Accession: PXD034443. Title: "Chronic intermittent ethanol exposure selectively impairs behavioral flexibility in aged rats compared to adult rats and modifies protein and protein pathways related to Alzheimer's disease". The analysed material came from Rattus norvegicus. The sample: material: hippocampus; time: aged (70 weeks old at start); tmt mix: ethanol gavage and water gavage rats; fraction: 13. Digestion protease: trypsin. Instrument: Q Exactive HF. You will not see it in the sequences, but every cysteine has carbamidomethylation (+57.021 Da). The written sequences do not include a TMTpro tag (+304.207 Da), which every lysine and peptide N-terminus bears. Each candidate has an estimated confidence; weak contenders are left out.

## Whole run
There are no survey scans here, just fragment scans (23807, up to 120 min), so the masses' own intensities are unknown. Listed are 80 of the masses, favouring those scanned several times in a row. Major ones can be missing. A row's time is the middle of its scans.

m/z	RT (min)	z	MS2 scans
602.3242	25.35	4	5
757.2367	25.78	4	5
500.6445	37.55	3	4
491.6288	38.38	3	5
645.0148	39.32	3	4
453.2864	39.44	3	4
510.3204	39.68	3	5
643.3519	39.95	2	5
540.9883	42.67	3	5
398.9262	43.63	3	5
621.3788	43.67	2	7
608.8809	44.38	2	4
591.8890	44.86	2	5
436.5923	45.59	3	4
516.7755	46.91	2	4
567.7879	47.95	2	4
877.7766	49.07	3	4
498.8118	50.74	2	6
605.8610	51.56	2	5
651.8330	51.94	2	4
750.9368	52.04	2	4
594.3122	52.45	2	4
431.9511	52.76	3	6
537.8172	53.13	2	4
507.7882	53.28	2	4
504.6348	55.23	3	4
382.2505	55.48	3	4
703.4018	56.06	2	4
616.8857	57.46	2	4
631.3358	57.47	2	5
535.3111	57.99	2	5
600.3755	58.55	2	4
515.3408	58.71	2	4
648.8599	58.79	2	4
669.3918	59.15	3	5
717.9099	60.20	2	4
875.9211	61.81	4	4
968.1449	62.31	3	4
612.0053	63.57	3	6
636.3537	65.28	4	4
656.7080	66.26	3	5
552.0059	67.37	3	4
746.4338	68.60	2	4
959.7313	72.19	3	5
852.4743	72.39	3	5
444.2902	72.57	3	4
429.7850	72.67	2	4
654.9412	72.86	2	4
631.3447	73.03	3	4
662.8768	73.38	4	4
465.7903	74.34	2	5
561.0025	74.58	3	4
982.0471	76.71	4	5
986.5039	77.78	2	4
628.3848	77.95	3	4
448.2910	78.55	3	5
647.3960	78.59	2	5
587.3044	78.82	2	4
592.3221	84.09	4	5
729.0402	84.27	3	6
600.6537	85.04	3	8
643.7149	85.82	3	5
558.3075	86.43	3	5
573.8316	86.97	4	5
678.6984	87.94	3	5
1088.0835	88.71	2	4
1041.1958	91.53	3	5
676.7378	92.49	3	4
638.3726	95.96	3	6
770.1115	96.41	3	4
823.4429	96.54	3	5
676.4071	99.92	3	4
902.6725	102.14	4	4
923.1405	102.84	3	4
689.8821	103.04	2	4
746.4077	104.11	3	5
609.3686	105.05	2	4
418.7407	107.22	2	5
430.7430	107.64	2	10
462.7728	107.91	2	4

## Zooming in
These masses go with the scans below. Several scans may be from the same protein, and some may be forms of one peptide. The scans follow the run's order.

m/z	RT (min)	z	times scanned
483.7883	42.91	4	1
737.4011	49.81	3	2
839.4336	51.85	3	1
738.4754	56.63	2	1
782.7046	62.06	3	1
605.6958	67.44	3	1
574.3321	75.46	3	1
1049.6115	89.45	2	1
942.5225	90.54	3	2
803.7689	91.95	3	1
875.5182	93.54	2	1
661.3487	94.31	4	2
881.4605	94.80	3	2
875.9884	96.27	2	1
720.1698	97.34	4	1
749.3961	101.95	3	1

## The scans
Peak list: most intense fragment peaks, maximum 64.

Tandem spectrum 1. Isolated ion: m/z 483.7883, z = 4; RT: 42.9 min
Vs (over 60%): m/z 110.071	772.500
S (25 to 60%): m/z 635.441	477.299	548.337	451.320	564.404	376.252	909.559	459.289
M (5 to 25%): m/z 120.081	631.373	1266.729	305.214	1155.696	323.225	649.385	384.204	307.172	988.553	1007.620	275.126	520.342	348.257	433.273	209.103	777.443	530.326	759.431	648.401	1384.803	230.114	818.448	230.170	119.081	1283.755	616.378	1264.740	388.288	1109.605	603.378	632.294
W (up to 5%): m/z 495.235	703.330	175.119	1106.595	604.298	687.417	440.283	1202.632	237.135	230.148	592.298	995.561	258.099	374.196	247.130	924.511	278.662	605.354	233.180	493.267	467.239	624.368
Fragment ions:
- immonium H, 110.071
- immonium F, 120.081
- internal-HA, 209.103
- internal-TQ, 230.114
- internal-VH, 237.135
- internal-HH-CO, 247.130
- internal-HH, 275.126
- whole tag, 305.214
- a1+, 348.257
- internal-VHH, 374.196
- b1+, 376.252
- internal-FVH, 384.204
- y1+, 451.320
- b2-H2O+, 459.289
- b2+, 477.299
- a3+, 520.342
- b3-H2O+, 530.326
- b3+, 548.337
- y2+, 564.404
- b4-H2O+, 631.373
- y3+, 635.441
- b4+, 649.385
- b5-H2O+, 759.431
- y4+, 772.500
- b5+, 777.443
- y5+, 909.559
- b6+, 924.511
- y7+, 1155.696
- y8-NH3+, 1266.729
- y8+, 1283.755
- y9+, 1384.803
Peptide: ATATQFVHHALK
Chance of being right: 0.99
Runners-up: none
From: Ras GTPase-activating protein 1 (Rasa1, P50904)

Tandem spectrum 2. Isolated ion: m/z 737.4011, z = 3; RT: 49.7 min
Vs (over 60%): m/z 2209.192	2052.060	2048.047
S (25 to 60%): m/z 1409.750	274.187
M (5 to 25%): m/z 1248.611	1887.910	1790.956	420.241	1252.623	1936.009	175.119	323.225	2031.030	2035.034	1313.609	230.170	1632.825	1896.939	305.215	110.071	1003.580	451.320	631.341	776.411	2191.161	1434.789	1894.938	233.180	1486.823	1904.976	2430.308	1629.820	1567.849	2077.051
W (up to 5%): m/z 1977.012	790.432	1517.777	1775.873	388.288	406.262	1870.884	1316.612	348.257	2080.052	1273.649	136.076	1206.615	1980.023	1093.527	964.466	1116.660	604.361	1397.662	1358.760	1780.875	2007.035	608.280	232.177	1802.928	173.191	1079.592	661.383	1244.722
Fragment ions: none
Peptide: not identified

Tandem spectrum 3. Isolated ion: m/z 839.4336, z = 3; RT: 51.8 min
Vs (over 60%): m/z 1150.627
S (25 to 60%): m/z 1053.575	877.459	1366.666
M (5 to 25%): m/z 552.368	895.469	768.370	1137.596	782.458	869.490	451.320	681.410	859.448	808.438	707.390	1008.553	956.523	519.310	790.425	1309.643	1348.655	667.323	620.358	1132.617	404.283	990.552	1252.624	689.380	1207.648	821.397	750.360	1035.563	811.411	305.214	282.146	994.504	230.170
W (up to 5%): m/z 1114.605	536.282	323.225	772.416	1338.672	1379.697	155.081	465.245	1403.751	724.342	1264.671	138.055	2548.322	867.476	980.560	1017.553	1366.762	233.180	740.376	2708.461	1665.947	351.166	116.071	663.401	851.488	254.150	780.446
Fragment ions:
- internal-GP, 155.081
- internal-PPS, 282.146
- whole tag, 305.214
- b1+, 404.283
- y1+, 451.320
- b2+, 519.310
- y2+, 552.368
- b3+, 620.358
- y3-H2O+, 663.401
- y3+, 681.410
- b4-H2O+, 689.380
- b4+, 707.390
- a5+, 780.446
- y4+, 782.458
- b5-H2O+, 790.425
- b5+, 808.438
- y13++, 811.411
- a6+, 867.476
- y5+, 869.490
- b6-H2O+, 877.459
- b6+, 895.469
- y6+, 956.523
- a7+, 980.560
- b7-H2O+, 990.552
- b7+, 1008.553
- y7-H2O+, 1035.563
- y7+, 1053.575
- y8-H2O+, 1132.617
- b8+, 1137.596
- y8+, 1150.627
- y9+, 1207.648
- b9+, 1252.624
- y10+, 1264.671
- b10+, 1309.643
- a11+, 1338.672
- b11-H2O+, 1348.655
- b11+, 1366.666
- y11+, 1379.697
Peptide: VDTSTSLEN(+0.98)GGPPSSTETK
Chance of being right: 0.99
Runners-up: none
From: Clustered mitochondria protein homolog (Cluh, A0A0U1RRV5)

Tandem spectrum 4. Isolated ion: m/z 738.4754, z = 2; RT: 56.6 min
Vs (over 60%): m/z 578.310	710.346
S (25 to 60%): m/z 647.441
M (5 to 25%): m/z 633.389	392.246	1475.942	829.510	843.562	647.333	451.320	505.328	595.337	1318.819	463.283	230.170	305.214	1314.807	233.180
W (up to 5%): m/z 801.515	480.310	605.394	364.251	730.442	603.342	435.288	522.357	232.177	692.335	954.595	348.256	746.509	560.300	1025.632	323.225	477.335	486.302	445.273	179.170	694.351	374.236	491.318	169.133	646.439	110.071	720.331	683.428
Fragment ions:
- whole tag, 305.214
- a1+, 364.251
- b1+, 392.246
- y1+, 451.320
- a2+, 477.335
- b2+, 505.328
- a3+, 605.394
- b3+, 633.389
- y3+, 647.441
- b4+, 730.442
- y4+, 746.509
- a5+, 801.515
- b5+, 829.510
- y5+, 843.562
- y6-NH3+, 954.595
- b7+, 1025.632
- prec+, 1475.942
Peptide: SLQPVPVK
Chance of being right: 0.99
Runners-up: none
From: Xaa-Pro aminopeptidase 3 (Xpnpep3, B5DEQ3)

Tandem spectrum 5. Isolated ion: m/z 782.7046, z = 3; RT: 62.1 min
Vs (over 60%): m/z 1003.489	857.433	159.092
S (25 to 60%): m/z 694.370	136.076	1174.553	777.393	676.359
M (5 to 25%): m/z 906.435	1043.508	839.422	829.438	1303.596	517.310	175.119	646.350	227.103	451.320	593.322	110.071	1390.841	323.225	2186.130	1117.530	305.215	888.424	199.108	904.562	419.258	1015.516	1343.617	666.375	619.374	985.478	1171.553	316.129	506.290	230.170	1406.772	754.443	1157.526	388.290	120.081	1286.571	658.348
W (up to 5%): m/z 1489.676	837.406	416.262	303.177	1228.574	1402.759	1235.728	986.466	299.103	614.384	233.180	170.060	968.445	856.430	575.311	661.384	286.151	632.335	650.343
Fragment ions:
- immonium Y, 136.076
- immonium W, 159.092
- y1+, 175.119
- internal-PE-CO, 199.108
- internal-PE, 227.103
- y2-NH3+, 286.151
- y2+, 303.177
- whole tag, 305.215
- internal-WE, 316.129
- y3+, 416.262
- b1+, 419.258
- b2+, 506.290
- y4+, 517.310
- b3-H2O+, 575.311
- b3+, 593.322
- y5+, 646.350
- a4+, 666.375
- b4-H2O+, 676.359
- b4+, 694.370
- y6+, 777.393
- a5+, 829.438
- b5-H2O+, 839.422
- b5+, 857.433
- y7-H2O+, 888.424
- y7+, 906.435
- y8-H2O+, 985.478
- y8-NH3+, 986.466
- y8+, 1003.489
- a6+, 1015.516
- b6+, 1043.508
- y9+, 1117.530
- y10-NH3+, 1157.526
- y10+, 1174.553
- y11-NH3+, 1286.571
- y11+, 1303.596
- b9+, 1343.617
- y12+, 1489.676
Peptide: NSSTYWEGNPEMETLQR
Chance of being right: 0.99
Runners-up: none
From: threonine--tRNA ligase (Tars3, A0A8I6AAW1)

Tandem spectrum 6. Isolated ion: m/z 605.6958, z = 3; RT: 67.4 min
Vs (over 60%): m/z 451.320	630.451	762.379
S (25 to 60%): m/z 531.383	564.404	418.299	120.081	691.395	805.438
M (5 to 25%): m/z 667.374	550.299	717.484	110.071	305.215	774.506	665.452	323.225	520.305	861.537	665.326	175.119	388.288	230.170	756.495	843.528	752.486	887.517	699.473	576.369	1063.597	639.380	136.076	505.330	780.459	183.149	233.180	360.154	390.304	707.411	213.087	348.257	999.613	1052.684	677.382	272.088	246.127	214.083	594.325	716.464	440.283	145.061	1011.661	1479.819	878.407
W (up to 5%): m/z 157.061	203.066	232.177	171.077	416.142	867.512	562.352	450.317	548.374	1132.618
Fragment ions:
- internal-SG, 145.061
- internal-SD, 203.066
- whole tag, 305.215
- a1+, 390.304
- b1+, 418.299
- y1+, 451.320
- b2+, 531.383
- y2+, 564.404
- b3+, 630.451
- y3+, 665.452
- b4-H2O+, 699.473
- b4+, 717.484
- y4+, 752.486
- b5-H2O+, 756.495
- b5+, 774.506
- b6-H2O+, 843.528
- b6+, 861.537
- y5+, 867.512
- b8+, 1063.597
- b9-H2O+, 1132.618
Peptide: LLVSGSSDSTLK
Chance of being right: 0.99
Runners-up: none
From: Notchless protein homolog 1 (Nle1, B2GV82)

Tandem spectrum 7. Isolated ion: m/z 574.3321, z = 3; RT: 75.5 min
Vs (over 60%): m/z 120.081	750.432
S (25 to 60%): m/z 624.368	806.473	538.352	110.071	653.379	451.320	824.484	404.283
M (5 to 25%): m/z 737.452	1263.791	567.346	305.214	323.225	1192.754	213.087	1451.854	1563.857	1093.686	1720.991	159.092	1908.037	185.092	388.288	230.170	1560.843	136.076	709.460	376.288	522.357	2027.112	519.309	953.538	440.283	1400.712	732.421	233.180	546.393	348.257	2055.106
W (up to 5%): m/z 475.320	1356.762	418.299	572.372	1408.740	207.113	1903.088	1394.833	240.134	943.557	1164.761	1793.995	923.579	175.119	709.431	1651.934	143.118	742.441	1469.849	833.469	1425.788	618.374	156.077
Fragment ions:
- immonium F, 120.081
- immonium Y, 136.076
- internal-PD-CO, 185.092
- internal-PD, 213.087
- whole tag, 305.214
- a1+, 376.288
- b1+, 404.283
- y1+, 451.320
- y2+, 538.352
- b2+, 567.346
- b3+, 624.368
- y3+, 653.379
- a4+, 709.460
- y4-H2O+, 732.421
- b4+, 737.452
- y4+, 750.432
- b5-H2O+, 806.473
- b5+, 824.484
- b6-H2O+, 953.538
Peptide: VYGISFPDSK
Chance of being right: 0.99
Runners-up: none
From: threonine--tRNA ligase (Tars3, A0A8I6AAW1)

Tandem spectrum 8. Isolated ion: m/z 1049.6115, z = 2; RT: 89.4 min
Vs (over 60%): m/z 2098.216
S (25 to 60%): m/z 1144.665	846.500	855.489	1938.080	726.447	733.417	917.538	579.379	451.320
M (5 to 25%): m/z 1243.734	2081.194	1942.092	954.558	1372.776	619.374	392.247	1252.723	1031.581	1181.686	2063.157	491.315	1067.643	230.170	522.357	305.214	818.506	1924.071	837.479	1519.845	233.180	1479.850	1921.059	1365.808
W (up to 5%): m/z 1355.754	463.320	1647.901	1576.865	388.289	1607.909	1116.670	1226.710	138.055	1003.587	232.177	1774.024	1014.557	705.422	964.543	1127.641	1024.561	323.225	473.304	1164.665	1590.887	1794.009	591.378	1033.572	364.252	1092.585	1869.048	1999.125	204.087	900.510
Fragment ions:
- whole tag, 305.214
- a1+, 364.252
- b1+, 392.247
- y1+, 451.320
- a2+, 463.320
- b2-H2O+, 473.304
- b2+, 491.315
- y2+, 522.357
- y3+, 579.379
- a3+, 591.378
- b3+, 619.374
- a4+, 705.422
- y4+, 726.447
- b4+, 733.417
- a5+, 818.506
- y5-H2O+, 837.479
- b5+, 846.500
- y5+, 855.489
- b6-NH3+, 900.510
- b6+, 917.538
- y6+, 954.558
- a7+, 1003.587
- b7-NH3+, 1014.557
- b7+, 1031.581
- y7+, 1067.643
- a8+, 1116.670
- b8-NH3+, 1127.641
- b8+, 1144.665
- y8-NH3+, 1164.665
- y8+, 1181.686
- b9-NH3+, 1226.710
- b9+, 1243.734
- y9+, 1252.723
- b10-NH3+, 1355.754
- y10+, 1365.808
- b10+, 1372.776
- y11+, 1479.850
- b11+, 1519.845
- b12+, 1576.865
- y12-NH3+, 1590.887
- y12+, 1607.909
- b13+, 1647.901
- prec+, 2098.216
Peptide: SVQNLANLVEFGAK
Chance of being right: 0.99
Runners-up: none
From: Ras GTPase-activating protein 1 (Rasa1, P50904)

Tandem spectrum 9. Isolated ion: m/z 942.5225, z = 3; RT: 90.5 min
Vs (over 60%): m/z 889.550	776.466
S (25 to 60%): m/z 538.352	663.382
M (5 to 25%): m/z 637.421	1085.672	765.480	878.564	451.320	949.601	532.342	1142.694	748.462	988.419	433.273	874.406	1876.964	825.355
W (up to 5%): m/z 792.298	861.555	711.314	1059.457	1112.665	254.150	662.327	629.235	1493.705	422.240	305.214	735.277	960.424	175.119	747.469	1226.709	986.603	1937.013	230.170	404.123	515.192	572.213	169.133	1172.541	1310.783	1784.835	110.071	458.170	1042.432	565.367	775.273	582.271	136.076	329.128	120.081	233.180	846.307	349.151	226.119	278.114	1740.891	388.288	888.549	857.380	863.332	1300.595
Fragment ions:
- immonium Y, 136.076
- internal-GPA, 226.119
- internal-PVG, 254.150
- internal-NY, 278.114
- whole tag, 305.214
- internal-PAC, 329.128
- internal-NYA, 349.151
- internal-CEN, 404.123
- internal-PVGPA, 422.240
- b1+, 433.273
- y1+, 451.320
- internal-PACE, 458.170
- b2+, 532.342
- y2+, 538.352
- internal-PACEN, 572.213
- internal-PVGPAC, 582.271
- y3+, 637.421
- b3+, 663.382
- internal-PACENY, 735.277
- y4-H2O+, 747.469
- y4+, 765.480
- b4+, 776.466
- a5+, 861.555
- y5+, 878.564
- b5+, 889.550
- y6+, 949.601
- b6+, 986.603
- b7+, 1085.672
- y7+, 1112.665
- b8+, 1142.694
- y8+, 1226.709
- b10+, 1310.783
- y13+, 1740.891
- b14+, 1876.964
- y15+, 1937.013
Peptide: QVMIIPVGPACENYALQVSK
Chance of being right: 0.99
Runners-up: none
From: threonine--tRNA ligase (Tars3, A0A8I6AAW1)

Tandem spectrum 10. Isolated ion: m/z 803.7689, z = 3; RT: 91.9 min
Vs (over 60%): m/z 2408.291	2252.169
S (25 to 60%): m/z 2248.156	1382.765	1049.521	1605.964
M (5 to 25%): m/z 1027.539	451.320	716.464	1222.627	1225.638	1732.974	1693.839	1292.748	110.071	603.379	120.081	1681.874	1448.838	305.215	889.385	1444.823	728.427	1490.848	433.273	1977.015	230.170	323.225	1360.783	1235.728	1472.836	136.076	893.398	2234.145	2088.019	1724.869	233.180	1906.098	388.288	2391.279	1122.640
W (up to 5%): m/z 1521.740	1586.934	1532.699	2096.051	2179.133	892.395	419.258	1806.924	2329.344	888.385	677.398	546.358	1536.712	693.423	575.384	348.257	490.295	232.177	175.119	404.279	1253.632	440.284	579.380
Fragment ions:
- immonium F, 120.081
- immonium Y, 136.076
- whole tag, 305.215
- b1+, 433.273
- y1+, 451.320
- b2+, 490.295
- a3+, 575.384
- b3+, 603.379
- b4+, 716.464
- y3+, 728.427
- y6+, 1027.539
- b10+, 1382.765
- b13+, 1681.874
- y12+, 1693.839
- y13+, 1806.924
- y15+, 1977.015
Peptide: QGLLPLTFADPSDYNK with a sodium ion in place of a proton (+21.982 Da) (unlocalised)
Chance of being right: 0.40
Runners-up: none
From: Aconitate hydratase, mitochondrial (Aco2, Q9ER34), if the peptide is right

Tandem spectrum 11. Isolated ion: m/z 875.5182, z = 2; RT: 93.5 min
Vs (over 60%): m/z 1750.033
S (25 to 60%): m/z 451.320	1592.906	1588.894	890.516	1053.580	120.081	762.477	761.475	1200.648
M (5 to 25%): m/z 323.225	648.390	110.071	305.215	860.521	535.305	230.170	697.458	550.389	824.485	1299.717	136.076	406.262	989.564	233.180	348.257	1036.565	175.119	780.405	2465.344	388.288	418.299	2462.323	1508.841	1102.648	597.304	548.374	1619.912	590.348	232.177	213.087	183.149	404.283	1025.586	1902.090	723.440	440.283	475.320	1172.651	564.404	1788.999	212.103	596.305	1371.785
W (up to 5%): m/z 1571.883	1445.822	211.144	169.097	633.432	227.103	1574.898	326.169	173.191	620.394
Fragment ions:
- immonium F, 120.081
- immonium Y, 136.076
- whole tag, 305.215
- b1+, 406.262
- y1+, 451.320
- b2+, 535.305
- y2+, 550.389
- a3+, 620.394
- b3+, 648.390
- y3+, 697.458
- b4+, 761.475
- y4+, 860.521
- b5+, 890.516
- y5+, 989.564
- a6+, 1025.586
- b6+, 1053.580
- y6+, 1102.648
- a7+, 1172.651
- b7+, 1200.648
- b8+, 1299.717
- prec+, 1750.033
Peptide: TELLEYFVK
Chance of being right: 0.99
Runners-up: none
From: E3 ubiquitin/ISG15 ligase TRIM25 (Trim25, Q6P7B3)

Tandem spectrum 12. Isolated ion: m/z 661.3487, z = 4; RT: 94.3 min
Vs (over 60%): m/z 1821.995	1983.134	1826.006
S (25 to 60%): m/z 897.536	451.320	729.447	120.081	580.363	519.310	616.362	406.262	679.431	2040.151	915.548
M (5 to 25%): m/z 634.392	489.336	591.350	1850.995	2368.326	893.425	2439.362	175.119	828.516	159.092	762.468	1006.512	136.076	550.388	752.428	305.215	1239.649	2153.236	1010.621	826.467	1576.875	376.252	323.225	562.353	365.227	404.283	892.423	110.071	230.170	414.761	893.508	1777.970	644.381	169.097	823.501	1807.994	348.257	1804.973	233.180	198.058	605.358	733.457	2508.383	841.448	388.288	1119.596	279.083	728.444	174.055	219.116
Fragment ions:
- immonium H, 110.071
- immonium F, 120.081
- immonium Y, 136.076
- y1+, 175.119
- whole tag, 305.215
- b3+, 605.358
- b4+, 752.428
- y11+, 1239.649
Peptide: NSVFFYPPFPDEIHGVFAVR
Chance of being right: 0.65
Runners-up: none
From: Arylsulfatase A (Arsa, F7FF93), if the peptide is right

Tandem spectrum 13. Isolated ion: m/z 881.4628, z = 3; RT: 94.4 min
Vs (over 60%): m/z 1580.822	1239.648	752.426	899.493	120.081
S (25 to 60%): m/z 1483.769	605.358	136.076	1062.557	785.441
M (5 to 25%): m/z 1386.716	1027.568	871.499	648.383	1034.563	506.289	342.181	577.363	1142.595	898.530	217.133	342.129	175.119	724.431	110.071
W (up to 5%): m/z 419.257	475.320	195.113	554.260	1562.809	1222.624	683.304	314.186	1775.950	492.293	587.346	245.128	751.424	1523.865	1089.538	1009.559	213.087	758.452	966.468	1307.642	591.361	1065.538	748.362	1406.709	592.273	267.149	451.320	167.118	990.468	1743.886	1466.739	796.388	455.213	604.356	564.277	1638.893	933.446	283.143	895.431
Fragment ions:
- immonium H, 110.071
- immonium F, 120.081
- immonium Y, 136.076
- internal-PP-CO, 167.118
- y1+, 175.119
- internal-PP, 195.113
- internal-PD, 213.087
- internal-PF-CO, 217.133
- internal-PF, 245.128
- internal-PDE, 342.129
- internal-PPF, 342.181
- b1+, 419.257
- internal-PDEI, 455.213
- y4+, 492.293
- b2+, 506.289
- internal-PPFPD, 554.260
- a3+, 577.363
- b3-H2O+, 587.346
- y5+, 591.361
- internal-PDEIH, 592.273
- b3+, 605.358
- y6+, 648.383
- internal-PPFPDE, 683.304
- a4+, 724.431
- b4+, 752.426
- y7+, 785.441
- a5+, 871.499
- y8+, 898.530
- b5+, 899.493
- y9-H2O+, 1009.559
- y9+, 1027.568
- a6+, 1034.563
- b6+, 1062.557
- y10+, 1142.595
- y11-NH3+, 1222.624
- y11+, 1239.648
- y12+, 1386.716
- y13-NH3+, 1466.739
- y13+, 1483.769
- y14-H2O+, 1562.809
- y14+, 1580.822
- y15+, 1743.886
Peptide: NSVFFYPPFPDEIHGVFAVR
Chance of being right: 0.99
Runners-up: none
From: Arylsulfatase A (Arsa, F7FF93)

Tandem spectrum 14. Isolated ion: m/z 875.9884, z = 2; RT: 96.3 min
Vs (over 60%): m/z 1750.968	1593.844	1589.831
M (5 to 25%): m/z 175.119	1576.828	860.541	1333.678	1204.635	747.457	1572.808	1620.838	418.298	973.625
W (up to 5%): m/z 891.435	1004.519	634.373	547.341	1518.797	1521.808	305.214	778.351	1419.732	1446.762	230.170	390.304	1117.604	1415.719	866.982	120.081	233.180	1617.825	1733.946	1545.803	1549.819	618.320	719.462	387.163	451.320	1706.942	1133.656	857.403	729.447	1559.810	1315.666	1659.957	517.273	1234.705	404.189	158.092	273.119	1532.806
Fragment ions:
- y1-NH3+, 158.092
- y1+, 175.119
- y2-NH3+, 273.119
- whole tag, 305.214
- y3-NH3+, 387.163
- a1+, 390.304
- y3+, 404.189
- b1+, 418.298
- y4+, 517.273
- b2+, 547.341
- y5+, 618.320
- b3+, 634.373
- a4+, 719.462
- b4-H2O+, 729.447
- b4+, 747.457
- y6+, 778.351
- b5+, 860.541
- prec-H2O++, 866.982
- y7+, 891.435
- b6+, 973.625
- y8+, 1004.519
- y9+, 1117.604
- b7+, 1133.656
- y10+, 1204.635
- b8+, 1234.705
- y11-H2O+, 1315.666
- y11+, 1333.678
- prec+, 1750.968
Peptide: LESLLLCTLNDR
Chance of being right: 0.99
Runners-up: none
From: Ras GTPase-activating protein 1 (Rasa1, P50904)

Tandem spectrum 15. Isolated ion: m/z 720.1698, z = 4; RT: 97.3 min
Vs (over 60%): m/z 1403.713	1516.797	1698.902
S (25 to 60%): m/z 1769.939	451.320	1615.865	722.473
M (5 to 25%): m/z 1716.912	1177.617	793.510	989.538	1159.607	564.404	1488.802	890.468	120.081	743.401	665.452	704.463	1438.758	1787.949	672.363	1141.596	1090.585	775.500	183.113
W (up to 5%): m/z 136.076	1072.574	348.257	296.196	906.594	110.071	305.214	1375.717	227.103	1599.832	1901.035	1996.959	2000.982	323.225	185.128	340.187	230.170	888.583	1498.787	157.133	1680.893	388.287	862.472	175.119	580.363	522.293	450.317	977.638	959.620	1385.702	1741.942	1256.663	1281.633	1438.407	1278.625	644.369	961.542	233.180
Fragment ions:
- immonium H, 110.071
- immonium F, 120.081
- internal-AL-CO, 157.133
- internal-AL, 185.128
- internal-PE, 227.103
- whole tag, 305.214
- internal-PEI, 340.187
- y1+, 451.320
- y2+, 564.404
- a3+, 644.369
- y3+, 665.452
- b3+, 672.363
- y4-H2O+, 704.463
- y4+, 722.473
- b4+, 743.401
- y5-H2O+, 775.500
- y5+, 793.510
- a5+, 862.472
- y6-H2O+, 888.583
- b5+, 890.468
- y6+, 906.594
- y7-H2O+, 959.620
- a6+, 961.542
- y7+, 977.638
- b6+, 989.538
- b7-H2O+, 1072.574
- b7+, 1090.585
- b8-H2O+, 1159.607
- b8+, 1177.617
- b9-H2O+, 1256.663
- a10+, 1375.717
- b10-H2O+, 1385.702
- b10+, 1403.713
- a11+, 1488.802
- b11-H2O+, 1498.787
- b11+, 1516.797
- b12+, 1615.865
- b13-H2O+, 1698.902
- b13+, 1716.912
- b14-H2O+, 1769.939
- b14+, 1787.949
- b15+, 1901.035
Peptide: ETHAFVTSPEIVTALAIAGTLK
Chance of being right: 0.99
Runners-up: none
From: Aconitate hydratase, mitochondrial (Aco2, Q9ER34)

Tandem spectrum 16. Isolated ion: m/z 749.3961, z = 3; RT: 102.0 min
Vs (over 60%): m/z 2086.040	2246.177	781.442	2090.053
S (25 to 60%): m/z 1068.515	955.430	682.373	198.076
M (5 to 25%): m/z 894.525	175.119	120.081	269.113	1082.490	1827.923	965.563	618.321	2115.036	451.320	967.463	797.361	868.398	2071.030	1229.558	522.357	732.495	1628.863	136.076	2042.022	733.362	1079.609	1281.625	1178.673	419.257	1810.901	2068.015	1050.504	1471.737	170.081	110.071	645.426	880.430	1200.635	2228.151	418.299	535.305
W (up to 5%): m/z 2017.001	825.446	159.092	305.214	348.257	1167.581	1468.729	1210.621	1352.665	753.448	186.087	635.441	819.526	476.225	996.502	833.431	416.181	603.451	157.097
Fragment ions:
- immonium F, 120.081
- y1+, 175.119
- whole tag, 305.214
- internal-ASQE, 416.181
- b2+, 535.305
- b3+, 682.373
- a4+, 753.448
- b4+, 781.442
- y6+, 797.361
- y7+, 868.398
- b5+, 894.525
- y8+, 955.430
- b6+, 965.563
- y9-H2O+, 1050.504
- y9+, 1068.515
- b7+, 1079.609
- y10+, 1167.581
- b8+, 1178.673
- y11+, 1281.625
- y12+, 1352.665
- prec+, 2246.177
Peptide: ETFVIANVLSASQEFMR
Chance of being right: 0.99
Runners-up: none
From: Ring finger protein 213 (Rnf213, A0A8I6AKP6)

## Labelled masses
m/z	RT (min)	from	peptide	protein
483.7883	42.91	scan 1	ATATQFVHHALK	Rasa1
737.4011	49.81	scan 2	no label	-
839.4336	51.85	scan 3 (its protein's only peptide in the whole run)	VDTSTSLEN(+0.98)GGPPSSTETK	Cluh (rests on one peptide)
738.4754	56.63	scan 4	SLQPVPVK	Xpnpep3
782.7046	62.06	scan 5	NSSTYWEGNPEMETLQR	Tars3
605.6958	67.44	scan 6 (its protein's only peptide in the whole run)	LLVSGSSDSTLK	Nle1 (rests on one peptide)
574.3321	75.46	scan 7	VYGISFPDSK	Tars3
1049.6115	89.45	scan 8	SVQNLANLVEFGAK	Rasa1
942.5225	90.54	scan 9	QVMIIPVGPACENYALQVSK	Tars3
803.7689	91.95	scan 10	QGLLPLTFADPSDYNK + a sodium ion in place of a proton (+21.982 Da) (site open) (only a guess)	Aco2, if the peptide is right
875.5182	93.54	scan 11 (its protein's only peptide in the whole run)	TELLEYFVK	Trim25 (rests on one peptide)
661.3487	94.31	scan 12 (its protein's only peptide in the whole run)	NSVFFYPPFPDEIHGVFAVR (uncertain)	Arsa, if the peptide is right (rests on one peptide)
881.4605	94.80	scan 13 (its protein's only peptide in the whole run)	NSVFFYPPFPDEIHGVFAVR	Arsa (rests on one peptide)
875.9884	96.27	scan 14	LESLLLCTLNDR	Rasa1
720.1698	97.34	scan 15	ETHAFVTSPEIVTALAIAGTLK	Aco2
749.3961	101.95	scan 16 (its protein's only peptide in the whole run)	ETFVIANVLSASQEFMR	Rnf213 (rests on one peptide)

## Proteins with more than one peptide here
- Scans 1, 8 and 14: 3 peptides of Ras GTPase-activating protein 1 (Rasa1, P50904). These scans cover residues 756-767, 795-806 and 927-940 of its 1038 residues.
- Scans 5, 7 and 9: 3 peptides of threonine--tRNA ligase (Tars3, A0A8I6AAW1). These scans cover residues 347-373 and 687-706 of its 790 residues.